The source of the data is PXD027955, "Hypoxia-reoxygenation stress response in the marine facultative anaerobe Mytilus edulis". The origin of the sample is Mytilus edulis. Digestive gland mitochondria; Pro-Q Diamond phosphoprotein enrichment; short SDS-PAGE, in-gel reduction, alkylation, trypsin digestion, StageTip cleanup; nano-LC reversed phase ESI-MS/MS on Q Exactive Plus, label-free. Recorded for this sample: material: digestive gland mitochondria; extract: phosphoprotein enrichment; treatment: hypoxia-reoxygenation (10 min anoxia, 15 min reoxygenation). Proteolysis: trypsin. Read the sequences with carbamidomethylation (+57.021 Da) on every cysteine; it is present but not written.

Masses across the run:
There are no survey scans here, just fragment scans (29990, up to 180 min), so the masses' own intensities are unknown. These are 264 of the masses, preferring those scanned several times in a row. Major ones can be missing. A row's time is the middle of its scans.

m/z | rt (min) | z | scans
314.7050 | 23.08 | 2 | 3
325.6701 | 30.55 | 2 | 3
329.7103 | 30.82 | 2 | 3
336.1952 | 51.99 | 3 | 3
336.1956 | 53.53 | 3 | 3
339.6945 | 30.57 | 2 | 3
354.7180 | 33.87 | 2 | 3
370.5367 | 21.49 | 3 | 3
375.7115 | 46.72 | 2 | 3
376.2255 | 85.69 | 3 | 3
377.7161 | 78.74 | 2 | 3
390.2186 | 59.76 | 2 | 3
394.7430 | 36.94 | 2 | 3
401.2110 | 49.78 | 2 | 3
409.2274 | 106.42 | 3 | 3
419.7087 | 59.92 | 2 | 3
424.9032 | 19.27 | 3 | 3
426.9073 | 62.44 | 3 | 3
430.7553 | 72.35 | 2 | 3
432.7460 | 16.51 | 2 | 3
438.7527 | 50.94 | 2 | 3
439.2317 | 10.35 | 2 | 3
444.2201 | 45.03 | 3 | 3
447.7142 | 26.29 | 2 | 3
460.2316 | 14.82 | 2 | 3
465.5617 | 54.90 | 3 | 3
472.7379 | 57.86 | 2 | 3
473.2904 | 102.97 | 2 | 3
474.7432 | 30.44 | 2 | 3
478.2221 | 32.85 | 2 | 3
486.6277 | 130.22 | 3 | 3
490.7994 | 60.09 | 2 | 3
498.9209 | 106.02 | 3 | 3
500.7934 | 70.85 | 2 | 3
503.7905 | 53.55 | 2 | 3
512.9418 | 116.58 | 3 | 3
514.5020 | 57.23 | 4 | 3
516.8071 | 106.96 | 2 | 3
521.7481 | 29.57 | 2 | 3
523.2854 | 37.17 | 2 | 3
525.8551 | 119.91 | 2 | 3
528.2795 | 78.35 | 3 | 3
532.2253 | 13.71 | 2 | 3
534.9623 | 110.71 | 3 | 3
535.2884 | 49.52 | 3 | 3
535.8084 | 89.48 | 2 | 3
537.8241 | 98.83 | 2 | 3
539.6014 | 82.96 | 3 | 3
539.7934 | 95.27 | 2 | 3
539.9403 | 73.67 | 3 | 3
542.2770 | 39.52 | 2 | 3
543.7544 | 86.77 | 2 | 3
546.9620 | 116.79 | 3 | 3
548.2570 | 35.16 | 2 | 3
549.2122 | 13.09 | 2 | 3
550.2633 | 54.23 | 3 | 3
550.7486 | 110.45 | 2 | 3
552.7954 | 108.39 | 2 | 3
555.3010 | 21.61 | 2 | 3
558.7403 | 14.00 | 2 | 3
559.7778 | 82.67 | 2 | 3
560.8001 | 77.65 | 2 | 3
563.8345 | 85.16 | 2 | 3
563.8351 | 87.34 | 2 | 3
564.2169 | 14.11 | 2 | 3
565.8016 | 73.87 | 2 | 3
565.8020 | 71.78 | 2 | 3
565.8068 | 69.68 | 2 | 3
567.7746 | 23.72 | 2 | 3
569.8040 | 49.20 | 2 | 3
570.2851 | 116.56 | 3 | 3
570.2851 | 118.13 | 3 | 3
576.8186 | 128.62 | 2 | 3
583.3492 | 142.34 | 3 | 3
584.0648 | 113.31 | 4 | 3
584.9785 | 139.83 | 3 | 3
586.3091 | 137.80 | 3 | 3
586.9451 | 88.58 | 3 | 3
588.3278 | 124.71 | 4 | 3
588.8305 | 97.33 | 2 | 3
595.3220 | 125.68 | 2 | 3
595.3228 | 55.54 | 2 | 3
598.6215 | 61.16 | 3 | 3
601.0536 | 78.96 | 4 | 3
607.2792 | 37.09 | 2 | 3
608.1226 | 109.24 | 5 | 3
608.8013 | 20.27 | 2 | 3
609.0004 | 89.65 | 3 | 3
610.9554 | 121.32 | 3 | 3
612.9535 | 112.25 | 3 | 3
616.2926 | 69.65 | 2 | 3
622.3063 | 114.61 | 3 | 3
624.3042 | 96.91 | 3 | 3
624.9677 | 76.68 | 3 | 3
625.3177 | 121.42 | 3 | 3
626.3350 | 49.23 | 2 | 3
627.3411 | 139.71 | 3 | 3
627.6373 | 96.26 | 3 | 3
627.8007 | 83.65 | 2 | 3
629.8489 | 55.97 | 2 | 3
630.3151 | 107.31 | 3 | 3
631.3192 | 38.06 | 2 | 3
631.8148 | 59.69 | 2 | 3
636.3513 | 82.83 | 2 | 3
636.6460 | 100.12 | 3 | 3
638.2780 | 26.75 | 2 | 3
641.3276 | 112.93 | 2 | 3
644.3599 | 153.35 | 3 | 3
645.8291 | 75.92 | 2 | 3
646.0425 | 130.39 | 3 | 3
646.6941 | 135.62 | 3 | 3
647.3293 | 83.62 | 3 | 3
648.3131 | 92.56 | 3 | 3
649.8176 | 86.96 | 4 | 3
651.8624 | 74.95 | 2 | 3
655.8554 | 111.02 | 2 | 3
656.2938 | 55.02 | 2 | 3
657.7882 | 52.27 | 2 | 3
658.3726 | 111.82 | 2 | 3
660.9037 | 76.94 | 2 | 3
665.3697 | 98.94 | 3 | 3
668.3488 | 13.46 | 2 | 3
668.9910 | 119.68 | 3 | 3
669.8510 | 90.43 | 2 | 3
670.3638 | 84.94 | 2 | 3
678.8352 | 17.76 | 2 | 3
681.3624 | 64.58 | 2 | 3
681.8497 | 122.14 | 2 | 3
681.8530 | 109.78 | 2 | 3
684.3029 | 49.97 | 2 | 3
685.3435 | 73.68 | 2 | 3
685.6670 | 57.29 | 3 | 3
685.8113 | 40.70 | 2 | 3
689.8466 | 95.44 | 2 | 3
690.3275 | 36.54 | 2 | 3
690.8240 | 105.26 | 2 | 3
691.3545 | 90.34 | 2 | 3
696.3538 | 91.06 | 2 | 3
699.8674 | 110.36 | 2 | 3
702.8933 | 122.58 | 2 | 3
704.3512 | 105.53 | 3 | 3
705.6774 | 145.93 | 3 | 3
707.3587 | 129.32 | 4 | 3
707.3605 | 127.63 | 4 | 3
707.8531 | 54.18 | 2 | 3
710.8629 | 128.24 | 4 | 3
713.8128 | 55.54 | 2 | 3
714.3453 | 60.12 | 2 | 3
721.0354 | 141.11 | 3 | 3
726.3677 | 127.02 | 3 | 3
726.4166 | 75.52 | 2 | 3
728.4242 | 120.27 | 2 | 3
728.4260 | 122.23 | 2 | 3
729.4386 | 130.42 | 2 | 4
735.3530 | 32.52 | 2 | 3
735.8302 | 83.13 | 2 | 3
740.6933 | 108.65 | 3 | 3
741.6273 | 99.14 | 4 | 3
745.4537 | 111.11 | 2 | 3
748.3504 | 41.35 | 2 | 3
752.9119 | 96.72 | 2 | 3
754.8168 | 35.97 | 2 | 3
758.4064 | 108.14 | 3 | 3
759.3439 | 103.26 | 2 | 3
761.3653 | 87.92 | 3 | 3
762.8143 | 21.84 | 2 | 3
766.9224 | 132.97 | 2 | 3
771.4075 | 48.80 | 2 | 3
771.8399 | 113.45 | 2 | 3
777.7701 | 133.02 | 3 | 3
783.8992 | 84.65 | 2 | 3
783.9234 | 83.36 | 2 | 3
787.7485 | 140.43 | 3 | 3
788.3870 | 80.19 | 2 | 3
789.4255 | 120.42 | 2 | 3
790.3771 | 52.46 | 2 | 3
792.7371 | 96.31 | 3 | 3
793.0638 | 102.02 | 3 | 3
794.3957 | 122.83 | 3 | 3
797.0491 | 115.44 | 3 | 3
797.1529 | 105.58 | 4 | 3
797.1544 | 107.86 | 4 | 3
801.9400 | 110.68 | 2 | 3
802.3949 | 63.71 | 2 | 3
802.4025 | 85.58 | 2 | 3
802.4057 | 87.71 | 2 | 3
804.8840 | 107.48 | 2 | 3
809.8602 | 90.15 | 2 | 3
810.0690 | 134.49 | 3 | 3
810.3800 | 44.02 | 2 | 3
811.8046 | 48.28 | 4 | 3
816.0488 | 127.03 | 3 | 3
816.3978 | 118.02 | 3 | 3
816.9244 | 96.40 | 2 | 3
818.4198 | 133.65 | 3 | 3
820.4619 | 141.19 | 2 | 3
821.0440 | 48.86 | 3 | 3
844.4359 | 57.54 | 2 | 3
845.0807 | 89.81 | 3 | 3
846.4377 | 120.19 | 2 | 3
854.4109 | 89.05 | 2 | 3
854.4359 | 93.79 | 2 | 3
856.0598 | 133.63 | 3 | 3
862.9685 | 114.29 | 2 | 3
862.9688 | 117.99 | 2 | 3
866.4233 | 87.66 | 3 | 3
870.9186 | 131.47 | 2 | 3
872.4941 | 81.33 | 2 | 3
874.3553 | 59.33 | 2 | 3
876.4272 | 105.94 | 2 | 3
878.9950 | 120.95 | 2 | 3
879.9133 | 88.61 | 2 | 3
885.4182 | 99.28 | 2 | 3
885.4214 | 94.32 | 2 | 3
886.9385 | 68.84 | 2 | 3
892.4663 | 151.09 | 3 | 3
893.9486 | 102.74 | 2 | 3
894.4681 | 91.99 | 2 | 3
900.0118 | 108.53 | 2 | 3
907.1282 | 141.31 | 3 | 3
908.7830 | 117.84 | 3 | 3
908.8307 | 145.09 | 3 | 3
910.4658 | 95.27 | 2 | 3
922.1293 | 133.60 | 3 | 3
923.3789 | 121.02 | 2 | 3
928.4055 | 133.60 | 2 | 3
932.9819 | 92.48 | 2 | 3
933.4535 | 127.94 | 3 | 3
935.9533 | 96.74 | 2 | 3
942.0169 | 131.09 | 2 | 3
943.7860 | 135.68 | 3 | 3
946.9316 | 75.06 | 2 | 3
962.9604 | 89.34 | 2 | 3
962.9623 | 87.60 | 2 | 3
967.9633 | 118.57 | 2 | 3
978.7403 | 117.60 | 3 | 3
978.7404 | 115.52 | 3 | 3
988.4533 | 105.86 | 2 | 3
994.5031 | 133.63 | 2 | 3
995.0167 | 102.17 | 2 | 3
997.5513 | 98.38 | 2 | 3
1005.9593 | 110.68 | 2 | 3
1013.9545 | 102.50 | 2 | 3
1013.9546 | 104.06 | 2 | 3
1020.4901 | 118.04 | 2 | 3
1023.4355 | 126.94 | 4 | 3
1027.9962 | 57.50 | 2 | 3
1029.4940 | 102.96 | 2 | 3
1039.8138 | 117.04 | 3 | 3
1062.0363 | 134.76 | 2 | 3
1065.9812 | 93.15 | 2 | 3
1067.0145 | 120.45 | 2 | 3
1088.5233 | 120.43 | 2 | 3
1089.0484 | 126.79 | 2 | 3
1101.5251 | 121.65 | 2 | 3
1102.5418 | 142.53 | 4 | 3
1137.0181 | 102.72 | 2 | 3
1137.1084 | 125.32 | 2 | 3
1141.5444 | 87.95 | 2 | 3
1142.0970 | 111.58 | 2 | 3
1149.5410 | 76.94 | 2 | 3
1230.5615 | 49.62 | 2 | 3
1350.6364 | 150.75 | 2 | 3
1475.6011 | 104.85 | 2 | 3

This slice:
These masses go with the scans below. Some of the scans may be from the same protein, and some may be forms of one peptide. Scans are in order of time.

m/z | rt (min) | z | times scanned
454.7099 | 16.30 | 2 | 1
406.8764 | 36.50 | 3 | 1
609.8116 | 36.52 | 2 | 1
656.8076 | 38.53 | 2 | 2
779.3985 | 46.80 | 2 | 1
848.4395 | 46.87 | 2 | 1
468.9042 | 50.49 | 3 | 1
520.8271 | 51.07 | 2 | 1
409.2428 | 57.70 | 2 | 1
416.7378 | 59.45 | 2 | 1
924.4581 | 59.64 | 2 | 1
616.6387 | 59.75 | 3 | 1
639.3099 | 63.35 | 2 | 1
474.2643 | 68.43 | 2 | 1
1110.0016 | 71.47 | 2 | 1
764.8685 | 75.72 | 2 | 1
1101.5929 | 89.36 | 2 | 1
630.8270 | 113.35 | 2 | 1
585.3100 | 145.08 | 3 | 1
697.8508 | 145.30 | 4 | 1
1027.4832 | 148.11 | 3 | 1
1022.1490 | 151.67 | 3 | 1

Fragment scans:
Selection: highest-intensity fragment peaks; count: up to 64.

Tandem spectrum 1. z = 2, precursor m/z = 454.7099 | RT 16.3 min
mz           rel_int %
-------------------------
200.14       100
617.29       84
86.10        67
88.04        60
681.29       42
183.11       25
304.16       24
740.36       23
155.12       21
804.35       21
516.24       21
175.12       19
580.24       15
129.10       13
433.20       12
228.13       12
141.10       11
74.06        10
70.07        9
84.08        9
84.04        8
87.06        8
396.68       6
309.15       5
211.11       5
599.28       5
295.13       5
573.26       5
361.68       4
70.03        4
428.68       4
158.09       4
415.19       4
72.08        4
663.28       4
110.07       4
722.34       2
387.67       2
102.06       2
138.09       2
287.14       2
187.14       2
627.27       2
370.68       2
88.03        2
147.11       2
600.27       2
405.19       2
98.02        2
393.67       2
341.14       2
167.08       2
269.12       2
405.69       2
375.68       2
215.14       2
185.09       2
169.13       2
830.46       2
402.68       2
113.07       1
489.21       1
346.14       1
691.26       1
Fragment ions: 200.14 -> a2, 617.29 -> y5-64, 86.10 -> imm L/I, 681.29 -> y5, 304.16 -> y2, 516.24 -> y4-64, 175.12 -> y1, 580.24 -> y4, 433.20 -> y3, 228.13 -> b2, 74.06 -> imm T, 84.04 -> imm E-18, 87.06 -> a1, 309.15 -> y5-64^2+, 211.11 -> b2-17, 158.09 -> y1-17, 415.19 -> y3-18, 663.28 -> y5-18, 102.06 -> imm E, 287.14 -> y2-17, 187.14 -> internal-LT-28, 341.14 -> y5^2+, 215.14 -> internal-LT
Proposed sequence: NLTM[Oxidation]EER, probability 99%

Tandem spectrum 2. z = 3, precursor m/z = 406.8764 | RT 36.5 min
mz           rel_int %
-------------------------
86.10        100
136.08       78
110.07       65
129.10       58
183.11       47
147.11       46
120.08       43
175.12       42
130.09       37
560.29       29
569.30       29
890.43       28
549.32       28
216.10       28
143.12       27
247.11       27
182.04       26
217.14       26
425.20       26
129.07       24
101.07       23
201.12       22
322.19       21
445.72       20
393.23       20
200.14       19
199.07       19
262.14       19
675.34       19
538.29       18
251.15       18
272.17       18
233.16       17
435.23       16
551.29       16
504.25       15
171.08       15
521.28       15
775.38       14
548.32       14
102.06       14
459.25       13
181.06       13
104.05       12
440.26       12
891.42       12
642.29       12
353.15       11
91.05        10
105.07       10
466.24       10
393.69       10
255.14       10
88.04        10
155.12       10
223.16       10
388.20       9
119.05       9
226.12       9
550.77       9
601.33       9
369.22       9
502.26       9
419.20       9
Fragment ions: 86.10 -> imm L/I, 136.08 -> imm Y, 110.07 -> imm H, 129.10 -> y1-18, 147.11 -> y1, 130.09 -> y1-17, 216.10 -> b2, 425.20 -> y3, 101.07 -> imm Q, 445.72 -> y7^2+, 199.07 -> b2-17, 262.14 -> y2, 675.34 -> y5, 538.29 -> y4, 353.15 -> internal-SQH, 466.24 -> internal-LSQH, 393.69 -> y6-17^2+, 88.04 -> imm D, 550.77 -> y9-17^2+, 502.26 -> y8^2+
Proposed sequence: TNLSQHLYDK, probability 99%

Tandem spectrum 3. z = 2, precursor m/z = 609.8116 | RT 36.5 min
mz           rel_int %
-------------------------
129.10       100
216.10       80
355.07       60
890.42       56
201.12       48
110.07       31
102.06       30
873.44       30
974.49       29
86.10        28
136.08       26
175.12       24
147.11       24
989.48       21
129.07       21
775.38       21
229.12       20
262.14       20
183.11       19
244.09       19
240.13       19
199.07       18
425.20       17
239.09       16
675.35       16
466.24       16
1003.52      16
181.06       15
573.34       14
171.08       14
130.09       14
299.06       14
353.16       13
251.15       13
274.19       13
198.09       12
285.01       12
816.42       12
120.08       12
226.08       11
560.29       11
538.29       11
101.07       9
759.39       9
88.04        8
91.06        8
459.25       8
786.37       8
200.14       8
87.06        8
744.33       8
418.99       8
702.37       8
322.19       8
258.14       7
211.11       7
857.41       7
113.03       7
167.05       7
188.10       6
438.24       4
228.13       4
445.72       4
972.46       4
Same neutral mass as scan 2, at another charge and at about the same time. The peaks in common include scan 2's b2, y1, y2, y3, y4, y5 and y7^2+.
Fragment ions: 129.10 -> y1-18, 216.10 -> b2, 890.42 -> y7, 110.07 -> imm H, 86.10 -> imm L/I, 136.08 -> imm Y, 147.11 -> y1, 262.14 -> y2, 199.07 -> b2-17, 425.20 -> y3, 675.35 -> y5, 466.24 -> internal-LSQH, 1003.52 -> y8, 130.09 -> y1-17, 353.16 -> internal-SQH, 198.09 -> b2-18, 538.29 -> y4, 101.07 -> imm Q, 88.04 -> imm D, 786.37 -> y6-17, 87.06 -> imm N, 188.10 -> a2, 445.72 -> y7^2+
Proposed sequence: TNLSQHLYDK, probability 99%

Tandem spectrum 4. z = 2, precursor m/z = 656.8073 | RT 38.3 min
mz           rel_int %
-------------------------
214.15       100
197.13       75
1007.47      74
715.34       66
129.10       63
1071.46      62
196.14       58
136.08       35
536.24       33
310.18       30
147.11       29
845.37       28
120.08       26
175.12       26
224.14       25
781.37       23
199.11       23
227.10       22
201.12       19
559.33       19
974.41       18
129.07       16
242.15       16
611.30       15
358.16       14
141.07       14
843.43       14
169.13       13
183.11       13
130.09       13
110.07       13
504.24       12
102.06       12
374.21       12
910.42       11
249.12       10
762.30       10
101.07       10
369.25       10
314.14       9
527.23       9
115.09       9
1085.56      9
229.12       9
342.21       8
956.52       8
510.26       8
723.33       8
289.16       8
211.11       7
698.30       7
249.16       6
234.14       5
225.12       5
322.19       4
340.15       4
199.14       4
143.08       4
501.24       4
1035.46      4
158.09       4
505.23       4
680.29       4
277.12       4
Fragment ions: 214.15 -> a2, 1007.47 -> y9-64, 129.10 -> y1-18, 1071.46 -> y9, 136.08 -> imm Y, 536.24 -> y9^2+, 310.18 -> y2, 147.11 -> y1, 845.37 -> y7, 224.14 -> b2-18, 781.37 -> y7-64, 974.41 -> y8, 242.15 -> b2, 611.30 -> y5, 130.09 -> y1-17, 504.24 -> y9-64^2+, 102.06 -> imm E, 910.42 -> y8-64, 101.07 -> a1, 314.14 -> internal-PES, 527.23 -> y9-18^2+, 510.26 -> y4, 225.12 -> b2-17
Proposed sequence: QLPESM[Oxidation]TAEYK, probability 99%

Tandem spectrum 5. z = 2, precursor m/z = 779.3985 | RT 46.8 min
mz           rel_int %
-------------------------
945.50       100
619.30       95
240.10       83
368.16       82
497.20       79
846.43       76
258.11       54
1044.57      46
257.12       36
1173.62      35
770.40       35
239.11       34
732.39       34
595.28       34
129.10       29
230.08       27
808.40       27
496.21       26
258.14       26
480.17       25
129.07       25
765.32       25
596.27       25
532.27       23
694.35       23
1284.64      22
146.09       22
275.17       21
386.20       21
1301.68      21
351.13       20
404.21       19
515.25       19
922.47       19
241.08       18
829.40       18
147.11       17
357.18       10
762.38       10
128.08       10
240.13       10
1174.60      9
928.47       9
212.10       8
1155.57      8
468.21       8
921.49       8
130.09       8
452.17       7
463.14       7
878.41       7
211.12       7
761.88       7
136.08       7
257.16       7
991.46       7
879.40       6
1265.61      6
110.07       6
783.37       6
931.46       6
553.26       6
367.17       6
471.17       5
Fragment ions: 945.50 -> y8, 619.30 -> y5, 240.10 -> b2-17, 368.16 -> b3-17, 497.20 -> b4-17, 846.43 -> y7, 258.11 -> internal-QE, 1044.57 -> y9, 257.12 -> b2, 1173.62 -> y10, 770.40 -> parent-18^2+, 239.11 -> b2-18, 732.39 -> y6, 595.28 -> b5-18, 129.10 -> y1-18, 808.40 -> b7-18, 496.21 -> b4-18, 258.14 -> y2-17, 596.27 -> b5-17, 532.27 -> y4, 694.35 -> b6-18, 1284.64 -> y11-17, 275.17 -> y2, 386.20 -> y3-18, 1301.68 -> y11, 404.21 -> y3, 515.25 -> y4-17, 922.47 -> b8-17, 829.40 -> y7-17, 147.11 -> y1, 357.18 -> internal-QEV, 928.47 -> y8-17, 921.49 -> b8-18, 130.09 -> y1-17, 257.16 -> y2-18, 1265.61 -> b11-18, 367.17 -> b3-18
Proposed sequence: QQQEVVNLSQEQK, probability 99%

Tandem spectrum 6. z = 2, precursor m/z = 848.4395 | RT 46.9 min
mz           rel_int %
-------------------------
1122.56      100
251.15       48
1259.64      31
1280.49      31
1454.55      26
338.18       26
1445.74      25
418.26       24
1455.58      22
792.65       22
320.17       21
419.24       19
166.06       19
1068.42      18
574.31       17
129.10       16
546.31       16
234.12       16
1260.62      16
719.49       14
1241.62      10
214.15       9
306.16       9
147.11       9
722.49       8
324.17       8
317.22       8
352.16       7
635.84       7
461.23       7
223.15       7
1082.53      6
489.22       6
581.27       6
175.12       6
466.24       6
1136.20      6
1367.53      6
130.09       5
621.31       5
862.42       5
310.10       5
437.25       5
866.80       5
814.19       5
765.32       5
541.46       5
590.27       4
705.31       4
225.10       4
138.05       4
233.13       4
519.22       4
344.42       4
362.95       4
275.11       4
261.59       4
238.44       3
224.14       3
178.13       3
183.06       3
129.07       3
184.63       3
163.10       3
Fragment ions: 1122.56 -> y10, 251.15 -> b2, 1259.64 -> y11, 338.18 -> b3, 1445.74 -> y13, 418.26 -> y4, 320.17 -> b3-18, 419.24 -> b4-18, 574.31 -> b5, 129.10 -> y1-18, 1241.62 -> y11-18, 306.16 -> internal-HSV-18, 147.11 -> y1, 324.17 -> internal-HSV, 317.22 -> y3, 461.23 -> internal-HSVH, 223.15 -> a2, 581.27 -> b10-18^2+, 130.09 -> y1-17, 621.31 -> y11-18^2+, 437.25 -> b4, 590.27 -> b10^2+, 705.31 -> internal-PYEESV, 225.10 -> internal-HS
Proposed sequence: IHSVHPYEESVTGLK, probability 99%

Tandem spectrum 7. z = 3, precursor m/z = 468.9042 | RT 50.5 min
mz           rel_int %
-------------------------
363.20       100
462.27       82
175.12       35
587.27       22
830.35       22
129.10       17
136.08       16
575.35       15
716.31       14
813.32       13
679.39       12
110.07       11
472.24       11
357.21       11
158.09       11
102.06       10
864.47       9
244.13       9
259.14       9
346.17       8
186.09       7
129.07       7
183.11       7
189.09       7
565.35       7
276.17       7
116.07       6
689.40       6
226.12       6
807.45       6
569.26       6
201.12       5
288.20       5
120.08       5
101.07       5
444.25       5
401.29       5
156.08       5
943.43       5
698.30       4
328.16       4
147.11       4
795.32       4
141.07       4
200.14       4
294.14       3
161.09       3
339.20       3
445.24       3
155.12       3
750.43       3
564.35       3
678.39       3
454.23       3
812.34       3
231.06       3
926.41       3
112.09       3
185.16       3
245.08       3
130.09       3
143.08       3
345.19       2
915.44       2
Fragment ions: 363.20 -> y3, 462.27 -> y4, 175.12 -> y1, 587.27 -> b5, 830.35 -> b7, 575.35 -> y5, 716.31 -> b6, 813.32 -> b7-17, 472.24 -> b4, 357.21 -> b3, 158.09 -> y1-17, 102.06 -> imm E, 244.13 -> b2, 259.14 -> y2-17, 346.17 -> y3-17, 189.09 -> internal-ST, 276.17 -> y2, 689.40 -> y6, 226.12 -> b2-18, 569.26 -> b5-18, 444.25 -> y4-18, 943.43 -> b8, 698.30 -> b6-18, 161.09 -> internal-ST-28, 339.20 -> b3-18, 445.24 -> y4-17, 454.23 -> b4-18, 812.34 -> b7-18, 231.06 -> internal-DD, 926.41 -> b8-17, 112.09 -> imm R-17, 245.08 -> internal-DE, 345.19 -> y3-18, 915.44 -> y8-18
Proposed sequence: KDIDDENLVSTR, probability 99%

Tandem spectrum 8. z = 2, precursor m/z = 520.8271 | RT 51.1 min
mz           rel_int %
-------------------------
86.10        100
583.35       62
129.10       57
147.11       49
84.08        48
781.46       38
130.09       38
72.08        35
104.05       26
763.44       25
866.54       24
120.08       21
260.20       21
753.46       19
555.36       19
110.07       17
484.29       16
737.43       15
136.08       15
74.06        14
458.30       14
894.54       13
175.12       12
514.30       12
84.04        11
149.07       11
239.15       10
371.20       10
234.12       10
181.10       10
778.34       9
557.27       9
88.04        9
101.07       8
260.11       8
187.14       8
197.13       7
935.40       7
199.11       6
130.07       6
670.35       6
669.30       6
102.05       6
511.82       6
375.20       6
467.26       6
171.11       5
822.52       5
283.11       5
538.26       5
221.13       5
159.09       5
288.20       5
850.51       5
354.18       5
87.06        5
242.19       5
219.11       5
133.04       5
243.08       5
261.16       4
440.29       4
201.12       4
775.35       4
Fragment ions: 86.10 -> imm L/I, 583.35 -> b5, 129.10 -> y1-18, 147.11 -> y1, 84.08 -> imm K-17, 781.46 -> b7, 130.09 -> y1-17, 72.08 -> imm V, 763.44 -> b7-18, 866.54 -> a8, 260.20 -> y2, 753.46 -> a7, 555.36 -> a5, 484.29 -> b4, 74.06 -> imm T, 458.30 -> y4, 894.54 -> b8, 239.15 -> b2-17, 181.10 -> internal-PT-18, 88.04 -> imm D, 197.13 -> internal-VP, 199.11 -> internal-PT, 511.82 -> parent-18^2+, 467.26 -> b4-17, 171.11 -> internal-PT-28, 354.18 -> b3-17, 242.19 -> y2-18, 440.29 -> y4-18
Proposed sequence: VRDIVPTLK, probability 99%

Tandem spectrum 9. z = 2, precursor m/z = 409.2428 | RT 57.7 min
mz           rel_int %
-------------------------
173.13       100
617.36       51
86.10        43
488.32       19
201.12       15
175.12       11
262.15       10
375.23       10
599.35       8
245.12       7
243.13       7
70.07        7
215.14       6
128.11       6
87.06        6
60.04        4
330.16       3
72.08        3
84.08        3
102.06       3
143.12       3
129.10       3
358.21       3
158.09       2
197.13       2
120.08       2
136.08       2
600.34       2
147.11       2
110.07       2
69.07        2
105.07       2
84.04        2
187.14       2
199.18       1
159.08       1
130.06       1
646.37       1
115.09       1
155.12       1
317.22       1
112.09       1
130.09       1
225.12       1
Fragment ions: 173.13 -> a2, 617.36 -> y5, 86.10 -> imm L/I, 488.32 -> y4, 201.12 -> b2, 175.12 -> y1, 262.15 -> y2, 375.23 -> y3, 599.35 -> y5-18, 245.12 -> y2-17, 243.13 -> internal-IE, 215.14 -> internal-IE-28, 60.04 -> a1, 330.16 -> b3, 102.06 -> imm E, 358.21 -> y3-17, 158.09 -> y1-17, 84.04 -> imm E-18, 112.09 -> imm R-17, 225.12 -> internal-IE-18
Proposed sequence: SIELISR, probability 98%

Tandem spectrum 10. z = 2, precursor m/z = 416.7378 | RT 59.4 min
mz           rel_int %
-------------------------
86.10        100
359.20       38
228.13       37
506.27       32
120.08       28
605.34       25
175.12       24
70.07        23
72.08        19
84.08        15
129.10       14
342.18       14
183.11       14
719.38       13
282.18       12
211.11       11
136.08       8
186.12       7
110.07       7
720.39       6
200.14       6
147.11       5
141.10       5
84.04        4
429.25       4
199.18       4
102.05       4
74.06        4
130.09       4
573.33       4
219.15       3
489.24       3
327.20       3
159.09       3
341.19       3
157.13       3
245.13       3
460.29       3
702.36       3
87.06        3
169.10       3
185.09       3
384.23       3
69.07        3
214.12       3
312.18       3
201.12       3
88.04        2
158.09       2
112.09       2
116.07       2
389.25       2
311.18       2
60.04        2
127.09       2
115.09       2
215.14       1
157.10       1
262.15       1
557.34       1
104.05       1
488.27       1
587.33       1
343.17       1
Fragment ions: 86.10 -> imm L/I, 359.20 -> y3, 228.13 -> b2, 506.27 -> y4, 120.08 -> imm F, 605.34 -> y5, 175.12 -> y1, 70.07 -> imm P, 72.08 -> imm V, 342.18 -> y3-17, 719.38 -> y6, 211.11 -> b2-17, 186.12 -> internal-NV-28, 200.14 -> a2, 489.24 -> y4-17, 327.20 -> b3, 341.19 -> y3-18, 245.13 -> y2-17, 702.36 -> y6-17, 87.06 -> imm N, 185.09 -> internal-PS, 214.12 -> internal-NV, 158.09 -> y1-17, 112.09 -> imm R-17, 60.04 -> imm S, 157.10 -> internal-PS-28, 262.15 -> y2, 488.27 -> y4-18, 587.33 -> y5-18
Proposed sequence: LNVFPSR, probability 99%

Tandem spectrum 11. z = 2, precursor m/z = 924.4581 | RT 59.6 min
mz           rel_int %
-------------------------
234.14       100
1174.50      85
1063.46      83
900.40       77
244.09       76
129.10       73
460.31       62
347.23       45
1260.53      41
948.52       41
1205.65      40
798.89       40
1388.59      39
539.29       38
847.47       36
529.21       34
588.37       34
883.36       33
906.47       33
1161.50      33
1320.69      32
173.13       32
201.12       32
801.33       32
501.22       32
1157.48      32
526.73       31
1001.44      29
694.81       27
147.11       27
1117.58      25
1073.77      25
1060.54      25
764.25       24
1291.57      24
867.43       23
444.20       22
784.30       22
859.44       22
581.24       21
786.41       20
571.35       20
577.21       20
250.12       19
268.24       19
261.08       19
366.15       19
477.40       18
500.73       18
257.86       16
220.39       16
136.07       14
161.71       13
Fragment ions: 234.14 -> y2, 900.40 -> b9, 129.10 -> y1-18, 460.31 -> y4, 347.23 -> y3, 1260.53 -> b12, 948.52 -> y8, 1205.65 -> y11, 798.89 -> b15-18^2+, 1388.59 -> b13, 847.47 -> y7, 529.21 -> b5, 588.37 -> y5, 883.36 -> b9-17, 173.13 -> internal-VT-28, 201.12 -> internal-VT, 801.33 -> b8, 501.22 -> b10^2+, 1001.44 -> b10, 694.81 -> b13^2+, 147.11 -> y1, 867.43 -> y16^2+, 784.30 -> b8-17, 581.24 -> b11^2+, 571.35 -> y5-17, 250.12 -> a2, 261.08 -> b2-17, 366.15 -> internal-GGHN, 136.07 -> imm Y
Proposed sequence: NYGGHNSAVTCVQLLSK, probability 99%

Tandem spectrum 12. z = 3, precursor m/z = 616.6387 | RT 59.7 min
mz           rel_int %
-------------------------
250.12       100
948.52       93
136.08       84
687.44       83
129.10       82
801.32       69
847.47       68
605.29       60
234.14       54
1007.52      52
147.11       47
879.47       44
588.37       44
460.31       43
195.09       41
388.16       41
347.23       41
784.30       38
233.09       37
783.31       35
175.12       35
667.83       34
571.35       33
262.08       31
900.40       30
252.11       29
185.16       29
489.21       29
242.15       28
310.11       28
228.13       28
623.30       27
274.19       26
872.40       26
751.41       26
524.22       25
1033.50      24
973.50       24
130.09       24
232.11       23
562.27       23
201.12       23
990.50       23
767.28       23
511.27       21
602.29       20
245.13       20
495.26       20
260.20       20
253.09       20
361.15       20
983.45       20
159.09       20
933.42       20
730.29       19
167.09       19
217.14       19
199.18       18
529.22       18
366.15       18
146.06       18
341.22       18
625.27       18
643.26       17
Same neutral mass as scan 11, in a different charge state and at about the same time. Shared peaks include that scan's b9, y1, y2, y3, y4, y5, y7 and y8.
Fragment ions: 250.12 -> a2, 948.52 -> y8, 136.08 -> imm Y, 687.44 -> y6, 129.10 -> y1-18, 801.32 -> b8, 847.47 -> y7, 234.14 -> y2, 147.11 -> y1, 588.37 -> y5, 460.31 -> y4, 195.09 -> internal-GH, 388.16 -> internal-CVQ, 347.23 -> y3, 784.30 -> b8-17, 783.31 -> b8-18, 571.35 -> y5-17, 262.08 -> internal-TC, 900.40 -> b9, 252.11 -> internal-HN, 489.21 -> internal-TCVQ, 242.15 -> internal-QL, 228.13 -> internal-VQ, 872.40 -> a9, 130.09 -> y1-17, 201.12 -> internal-VT, 361.15 -> internal-VTC, 730.29 -> b7, 167.09 -> internal-GH-28, 529.22 -> b5, 366.15 -> internal-GGHN, 341.22 -> internal-VQL, 643.26 -> b6
Proposed sequence: NYGGHNSAVTCVQLLSK, probability 99%

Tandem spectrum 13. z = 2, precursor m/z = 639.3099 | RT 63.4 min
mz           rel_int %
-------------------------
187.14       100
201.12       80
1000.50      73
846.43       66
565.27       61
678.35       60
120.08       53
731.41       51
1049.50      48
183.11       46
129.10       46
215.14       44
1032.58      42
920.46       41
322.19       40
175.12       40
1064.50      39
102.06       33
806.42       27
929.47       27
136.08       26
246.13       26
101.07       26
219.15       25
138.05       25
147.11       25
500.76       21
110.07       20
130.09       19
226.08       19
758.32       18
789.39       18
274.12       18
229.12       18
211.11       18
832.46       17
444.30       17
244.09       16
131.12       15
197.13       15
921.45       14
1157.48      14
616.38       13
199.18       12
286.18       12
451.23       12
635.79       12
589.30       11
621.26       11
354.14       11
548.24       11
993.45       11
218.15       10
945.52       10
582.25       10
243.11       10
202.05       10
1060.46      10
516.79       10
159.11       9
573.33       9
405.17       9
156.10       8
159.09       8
Fragment ions: 201.12 -> a2, 565.27 -> y4, 678.35 -> y5, 120.08 -> imm F, 1049.50 -> y8, 920.46 -> y7, 322.19 -> y2, 175.12 -> y1, 102.06 -> a1, 806.42 -> y6, 101.07 -> imm Q, 789.39 -> y6-17, 229.12 -> b2, 211.11 -> b2-18, 451.23 -> y3, 548.24 -> y4-17, 582.25 -> b5-18
Proposed sequence: EVENQINEFR, probability 99%

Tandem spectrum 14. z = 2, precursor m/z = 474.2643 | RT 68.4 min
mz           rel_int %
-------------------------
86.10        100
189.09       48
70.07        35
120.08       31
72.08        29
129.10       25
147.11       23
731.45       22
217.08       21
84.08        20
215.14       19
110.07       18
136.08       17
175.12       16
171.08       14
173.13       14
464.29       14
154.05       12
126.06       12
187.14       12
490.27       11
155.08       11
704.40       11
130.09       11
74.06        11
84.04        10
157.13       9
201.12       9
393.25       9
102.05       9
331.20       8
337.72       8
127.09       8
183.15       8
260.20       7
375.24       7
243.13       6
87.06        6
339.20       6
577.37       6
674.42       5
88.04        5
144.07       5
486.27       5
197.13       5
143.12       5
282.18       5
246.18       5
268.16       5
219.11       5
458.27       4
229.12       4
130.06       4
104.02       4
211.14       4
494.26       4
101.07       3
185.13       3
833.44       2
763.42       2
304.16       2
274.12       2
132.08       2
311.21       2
Fragment ions: 86.10 -> imm L/I, 189.09 -> a2, 70.07 -> imm P, 120.08 -> imm F, 72.08 -> imm V, 129.10 -> y1-18, 147.11 -> y1, 731.45 -> y7, 217.08 -> b2, 84.08 -> imm K-17, 464.29 -> y4, 155.08 -> internal-GP, 130.09 -> y1-17, 84.04 -> imm E-18, 157.13 -> internal-IA-28, 393.25 -> y3, 102.05 -> imm E, 337.72 -> y6^2+, 127.09 -> internal-GP-28, 183.15 -> internal-PI-28, 375.24 -> y3-18, 339.20 -> internal-GPIA, 577.37 -> y5, 674.42 -> y6, 282.18 -> internal-PIA, 246.18 -> y2, 268.16 -> internal-GPI, 219.11 -> internal-AF, 211.14 -> internal-PI, 185.13 -> internal-IA
Proposed sequence: SEGPIAFVK, probability 99%

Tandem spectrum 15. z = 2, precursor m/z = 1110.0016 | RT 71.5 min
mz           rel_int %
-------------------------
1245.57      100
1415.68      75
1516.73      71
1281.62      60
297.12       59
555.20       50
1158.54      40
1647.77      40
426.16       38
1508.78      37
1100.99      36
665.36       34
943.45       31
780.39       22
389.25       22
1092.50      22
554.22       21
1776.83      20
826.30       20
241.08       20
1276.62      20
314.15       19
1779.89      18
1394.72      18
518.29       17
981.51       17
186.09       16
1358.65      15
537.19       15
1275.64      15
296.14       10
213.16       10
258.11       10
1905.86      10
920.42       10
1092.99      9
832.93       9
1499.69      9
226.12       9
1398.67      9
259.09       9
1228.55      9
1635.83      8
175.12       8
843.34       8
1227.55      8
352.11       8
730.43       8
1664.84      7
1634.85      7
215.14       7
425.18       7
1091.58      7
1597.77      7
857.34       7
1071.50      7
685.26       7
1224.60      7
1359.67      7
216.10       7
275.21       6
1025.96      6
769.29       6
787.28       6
Fragment ions: 1245.57 -> y10, 1415.68 -> y12, 1516.73 -> y13, 297.12 -> b3-17, 555.20 -> b5-17, 1158.54 -> y9, 1647.77 -> y14, 426.16 -> b4-17, 1100.99 -> parent-18^2+, 665.36 -> y5, 943.45 -> y7, 780.39 -> y6, 389.25 -> y3, 554.22 -> b5-18, 1776.83 -> y15, 241.08 -> internal-EE-18, 314.15 -> b3, 518.29 -> y4, 186.09 -> b2, 1358.65 -> y11, 296.14 -> b3-18, 258.11 -> internal-QE, 1905.86 -> y16, 1499.69 -> y13-17, 1398.67 -> y12-17, 259.09 -> internal-EE, 1228.55 -> y10-17, 843.34 -> b8-18, 1227.55 -> y10-18, 425.18 -> b4-18, 1071.50 -> y8, 685.26 -> b6-18, 216.10 -> internal-SQ, 275.21 -> y2, 787.28 -> b7-17
Proposed sequence: QGQEEMTGISSQYDFENKK, probability 99%

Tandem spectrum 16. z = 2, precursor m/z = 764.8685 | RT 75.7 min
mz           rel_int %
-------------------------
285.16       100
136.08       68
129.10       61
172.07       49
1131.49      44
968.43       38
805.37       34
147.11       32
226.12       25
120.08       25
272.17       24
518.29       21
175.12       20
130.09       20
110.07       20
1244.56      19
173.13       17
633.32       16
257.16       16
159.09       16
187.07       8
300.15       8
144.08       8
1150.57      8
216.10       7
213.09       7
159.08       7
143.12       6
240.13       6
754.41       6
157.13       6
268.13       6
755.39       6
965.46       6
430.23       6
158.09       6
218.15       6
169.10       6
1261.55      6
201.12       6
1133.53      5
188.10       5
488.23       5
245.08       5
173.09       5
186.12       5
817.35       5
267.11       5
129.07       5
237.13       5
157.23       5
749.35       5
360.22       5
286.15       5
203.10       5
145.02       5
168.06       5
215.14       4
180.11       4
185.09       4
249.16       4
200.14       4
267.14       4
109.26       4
Fragment ions: 285.16 -> b3, 136.08 -> imm Y, 129.10 -> y1-18, 172.07 -> b2, 1131.49 -> y10, 968.43 -> y9, 805.37 -> y8, 147.11 -> y1, 518.29 -> y5, 130.09 -> y1-17, 633.32 -> y6, 257.16 -> a3, 144.08 -> a2, 216.10 -> internal-TN, 159.08 -> internal-GT, 268.13 -> b3-17, 188.10 -> internal-TN-28, 360.22 -> y3, 267.14 -> b3-18
Proposed sequence: NGLIYYGDDGTNVK, probability 99%

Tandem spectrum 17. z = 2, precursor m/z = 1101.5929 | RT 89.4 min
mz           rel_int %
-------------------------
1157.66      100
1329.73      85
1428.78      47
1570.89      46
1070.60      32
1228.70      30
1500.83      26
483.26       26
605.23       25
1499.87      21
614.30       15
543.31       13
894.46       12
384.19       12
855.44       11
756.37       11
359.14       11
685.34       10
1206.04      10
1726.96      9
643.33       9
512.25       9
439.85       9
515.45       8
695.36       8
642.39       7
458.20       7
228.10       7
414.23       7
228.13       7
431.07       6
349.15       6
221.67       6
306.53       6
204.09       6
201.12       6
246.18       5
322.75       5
Fragment ions: 1157.66 -> y12, 1329.73 -> y14, 1428.78 -> y15, 1570.89 -> y17, 1228.70 -> y13, 483.26 -> internal-PGLTN, 614.30 -> b7-18, 855.44 -> b10-18, 756.37 -> b9-18, 359.14 -> b4-18, 685.34 -> b8-18, 1726.96 -> y19, 458.20 -> b5-18, 228.13 -> internal-GVA, 201.12 -> internal-TV, 246.18 -> y2
Proposed sequence: MSGTVGVAAVTAGPGLTNTVTAVK, probability 90%

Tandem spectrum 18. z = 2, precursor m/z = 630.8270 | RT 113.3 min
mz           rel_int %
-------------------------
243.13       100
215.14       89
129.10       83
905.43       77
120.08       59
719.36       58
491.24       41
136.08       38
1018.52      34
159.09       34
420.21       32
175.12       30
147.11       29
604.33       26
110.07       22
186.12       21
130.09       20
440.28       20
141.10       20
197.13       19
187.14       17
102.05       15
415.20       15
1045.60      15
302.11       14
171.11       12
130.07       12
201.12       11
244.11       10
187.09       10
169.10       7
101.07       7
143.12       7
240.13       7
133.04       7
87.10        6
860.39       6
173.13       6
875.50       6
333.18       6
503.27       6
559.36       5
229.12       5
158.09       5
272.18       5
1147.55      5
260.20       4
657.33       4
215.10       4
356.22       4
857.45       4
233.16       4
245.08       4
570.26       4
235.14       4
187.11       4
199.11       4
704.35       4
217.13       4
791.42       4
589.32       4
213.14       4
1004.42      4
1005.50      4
Fragment ions: 243.13 -> b2, 215.14 -> a2, 129.10 -> y1-18, 905.43 -> y8, 719.36 -> y7, 491.24 -> y5, 1018.52 -> y9, 159.09 -> imm W, 420.21 -> y4, 147.11 -> y1, 604.33 -> y6, 130.09 -> y1-17, 102.05 -> imm E, 415.20 -> internal-IWD, 302.11 -> internal-WD, 201.12 -> internal-DI-28, 333.18 -> y3, 229.12 -> internal-DI, 1147.55 -> y10, 657.33 -> b5, 356.22 -> b3
Proposed sequence: LEIWDIASGEK, probability 99%

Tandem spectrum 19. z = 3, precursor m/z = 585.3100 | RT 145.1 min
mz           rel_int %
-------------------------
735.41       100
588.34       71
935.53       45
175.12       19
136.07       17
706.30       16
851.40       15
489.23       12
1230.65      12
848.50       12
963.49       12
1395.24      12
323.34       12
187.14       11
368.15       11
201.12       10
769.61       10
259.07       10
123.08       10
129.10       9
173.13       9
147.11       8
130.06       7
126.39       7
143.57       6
Fragment ions: 735.41 -> y6, 588.34 -> y5, 935.53 -> y8, 175.12 -> y1, 706.30 -> b6, 848.50 -> y7, 201.12 -> internal-IS, 259.07 -> b2-17, 173.13 -> internal-IS-28
Proposed sequence: QM[Oxidation]ITDTISLFSNLVR, probability 90%

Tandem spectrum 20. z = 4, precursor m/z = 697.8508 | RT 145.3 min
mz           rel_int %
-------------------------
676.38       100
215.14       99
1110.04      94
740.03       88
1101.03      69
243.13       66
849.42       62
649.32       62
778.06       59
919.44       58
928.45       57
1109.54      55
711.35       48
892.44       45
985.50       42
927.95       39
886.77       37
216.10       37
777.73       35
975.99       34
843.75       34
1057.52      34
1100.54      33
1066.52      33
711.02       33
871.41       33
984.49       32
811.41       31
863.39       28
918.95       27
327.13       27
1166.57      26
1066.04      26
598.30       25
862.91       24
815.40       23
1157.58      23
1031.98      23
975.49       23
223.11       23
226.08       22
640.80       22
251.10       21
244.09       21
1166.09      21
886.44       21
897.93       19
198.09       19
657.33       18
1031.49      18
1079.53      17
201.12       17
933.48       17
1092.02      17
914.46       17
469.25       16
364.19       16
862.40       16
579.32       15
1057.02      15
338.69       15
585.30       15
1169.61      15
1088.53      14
Fragment ions: 215.14 -> a2, 1110.04 -> y17^2+ isotope, 740.03 -> y17^3+, 1101.03 -> y17-17^2+, 243.13 -> b2, 849.42 -> y20^3+, 649.32 -> y9^2+, 778.06 -> y18^3+ isotope, 919.44 -> y14-17^2+, 928.45 -> y14^2+ isotope, 1109.54 -> y17^2+, 711.35 -> y16^3+ isotope, 892.44 -> y21^3+, 927.95 -> y14^2+, 216.10 -> internal-NT, 777.73 -> y18^3+, 975.99 -> y15-17^2+, 1057.52 -> y16-17^2+, 1100.54 -> y17-18^2+, 711.02 -> y16^3+, 871.41 -> y13^2+, 984.49 -> y15^2+, 811.41 -> y19^3+, 918.95 -> y14-18^2+, 598.30 -> y4, 862.91 -> y13-17^2+, 1157.58 -> y18-17^2+, 975.49 -> y15-18^2+, 223.11 -> internal-SY-28, 226.08 -> internal-EN-18, 640.80 -> y9-17^2+, 251.10 -> internal-SY, 244.09 -> internal-EN, 1166.09 -> y18^2+, 198.09 -> internal-NT-18, 201.12 -> internal-LS, 469.25 -> y3, 364.19 -> internal-LSY, 862.40 -> y13-18^2+, 1057.02 -> y16-18^2+
Proposed sequence: IENTLSYIISELDEREREEFFR, probability 99%
Likely interfering peptide: LLAIAVGTDFTFK, charge 2, m/z 698.40; its peaks: 815.40 -> y7, 914.46 -> y8, 985.50 -> y9, 1169.61 -> y11

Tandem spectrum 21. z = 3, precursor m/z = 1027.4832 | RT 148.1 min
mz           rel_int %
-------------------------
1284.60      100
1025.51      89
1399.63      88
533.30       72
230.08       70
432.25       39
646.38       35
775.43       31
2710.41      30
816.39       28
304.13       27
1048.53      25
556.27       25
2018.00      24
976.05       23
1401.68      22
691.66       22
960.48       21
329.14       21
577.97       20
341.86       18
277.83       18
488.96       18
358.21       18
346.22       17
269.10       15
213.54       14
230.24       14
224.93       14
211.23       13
Fragment ions: 1284.60 -> y12, 1025.51 -> y9, 1399.63 -> y13, 533.30 -> y5, 230.08 -> b2, 432.25 -> y4, 646.38 -> y6, 775.43 -> y7, 816.39 -> b8, 304.13 -> internal-GVM[Oxidation], 556.27 -> b6, 329.14 -> b3, 358.21 -> y3-17
Proposed sequence: DNVAGVM[Oxidation]LPIFESYQDGSDSYELTGLSR picked at isotope +1, probability 90%

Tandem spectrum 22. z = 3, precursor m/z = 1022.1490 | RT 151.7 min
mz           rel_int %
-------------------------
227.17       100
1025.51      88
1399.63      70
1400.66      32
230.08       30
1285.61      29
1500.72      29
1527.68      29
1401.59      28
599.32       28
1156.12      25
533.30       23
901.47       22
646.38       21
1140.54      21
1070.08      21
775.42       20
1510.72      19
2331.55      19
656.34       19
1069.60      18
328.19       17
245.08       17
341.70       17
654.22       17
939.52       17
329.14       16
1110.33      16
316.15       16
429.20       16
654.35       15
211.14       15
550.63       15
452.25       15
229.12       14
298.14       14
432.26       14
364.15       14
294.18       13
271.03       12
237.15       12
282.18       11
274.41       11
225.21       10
Fragment ions: 1025.51 -> y9, 1399.63 -> y13, 230.08 -> b2, 1527.68 -> y14, 533.30 -> y5, 646.38 -> y6, 1140.54 -> y10, 775.42 -> y7, 329.14 -> b3, 432.26 -> y4
Proposed sequence: DNVAGVMLPIFESYQDGSDSYELTGLSR picked at isotope +1, probability 90%

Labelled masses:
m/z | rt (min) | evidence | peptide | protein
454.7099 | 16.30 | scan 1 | NLTM[Oxidation]EER | Uncharacterized protein (A0A8S3QT49)
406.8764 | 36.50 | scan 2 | TNLSQHLYDK | ABCD3 (A0A8S3TEX9)
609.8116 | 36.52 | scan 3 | TNLSQHLYDK | ABCD3 (A0A8S3TEX9)
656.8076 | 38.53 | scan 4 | QLPESM[Oxidation]TAEYK | Uncharacterized protein (A0A8S3QT49)
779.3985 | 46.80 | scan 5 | QQQEVVNLSQEQK | Uncharacterized protein (A0A8S3QT49)
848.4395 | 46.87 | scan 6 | IHSVHPYEESVTGLK | Uncharacterized protein (A0A8S3UWB9)
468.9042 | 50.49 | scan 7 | KDIDDENLVSTR | Uncharacterized protein (A0A8S3UWB9)
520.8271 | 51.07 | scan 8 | VRDIVPTLK | 2-hydroxyacyl-CoA lyase 2 (A0A8S3UCU0)
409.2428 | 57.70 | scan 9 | SIELISR | 2-hydroxyacyl-CoA lyase 2 (A0A8S3UCU0)
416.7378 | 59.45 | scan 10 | LNVFPSR | ATPeV1D (A0A8S3UEZ0)
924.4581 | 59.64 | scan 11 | NYGGHNSAVTCVQLLSK | Uncharacterized protein (A0A8S3UWB9)
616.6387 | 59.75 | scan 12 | NYGGHNSAVTCVQLLSK | Uncharacterized protein (A0A8S3UWB9)
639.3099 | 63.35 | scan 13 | EVENQINEFR | Exocyst complex component 2 (A0A8S3U1K5)
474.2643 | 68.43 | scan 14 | SEGPIAFVK | Exocyst complex component 2 (A0A8S3U1K5)
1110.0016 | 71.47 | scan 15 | QGQEEMTGISSQYDFENKK | Uncharacterized protein (A0A8S3QT49)
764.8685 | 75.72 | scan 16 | NGLIYYGDDGTNVK | Uncharacterized protein (A0A8S3UWB9)
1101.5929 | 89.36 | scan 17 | MSGTVGVAAVTAGPGLTNTVTAVK | 2-hydroxyacyl-CoA lyase 2 (A0A8S3UCU0)
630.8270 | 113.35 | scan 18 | LEIWDIASGEK | Uncharacterized protein (A0A8S3UWB9)
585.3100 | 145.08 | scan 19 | QM[Oxidation]ITDTISLFSNLVR | Exocyst complex component 2 (A0A8S3U1K5)
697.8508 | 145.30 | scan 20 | IENTLSYIISELDEREREEFFR | ATPeV1D (A0A8S3UEZ0)
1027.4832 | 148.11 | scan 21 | DNVAGVM[Oxidation]LPIFESYQDGSDSYELTGLSR picked at isotope +1 | ATPeV1D (A0A8S3UEZ0)
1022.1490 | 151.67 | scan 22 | DNVAGVMLPIFESYQDGSDSYELTGLSR picked at isotope +1 | ATPeV1D (A0A8S3UEZ0)

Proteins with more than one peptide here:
- Scans 1, 4, 5 and 15: 4 peptides of Uncharacterized protein (MEDL_11222, A0A8S3QT49). These scans cover residues 415-427, 483-489, 540-550 and 560-578 of its 1413 residues.
- Scans 6, 7, 11, 12, 16 and 18: 5 peptides of Uncharacterized protein (MEDL_57532, A0A8S3UWB9). These scans cover residues 266-282, 352-377, 431-444 and 544-555 of its 607 residues.
- Scans 8, 9 and 17: 3 peptides of 2-hydroxyacyl-CoA lyase 2 (MEDL_56214, A0A8S3UCU0). These scans cover residues 128-151, 199-207 and 294-300 of its 650 residues.
- Scans 10, 20, 21 and 22: 3 peptides of ATPeV1D (MEDL_53094, A0A8S3UEZ0). These scans cover residues 7-13, 99-126 and 180-201 of its 251 residues.
- Scans 13, 14 and 19: 3 peptides of Exocyst complex component 2 (MEDL_49799, A0A8S3U1K5). These scans cover residues 198-206, 324-333 and 490-504 of its 919 residues.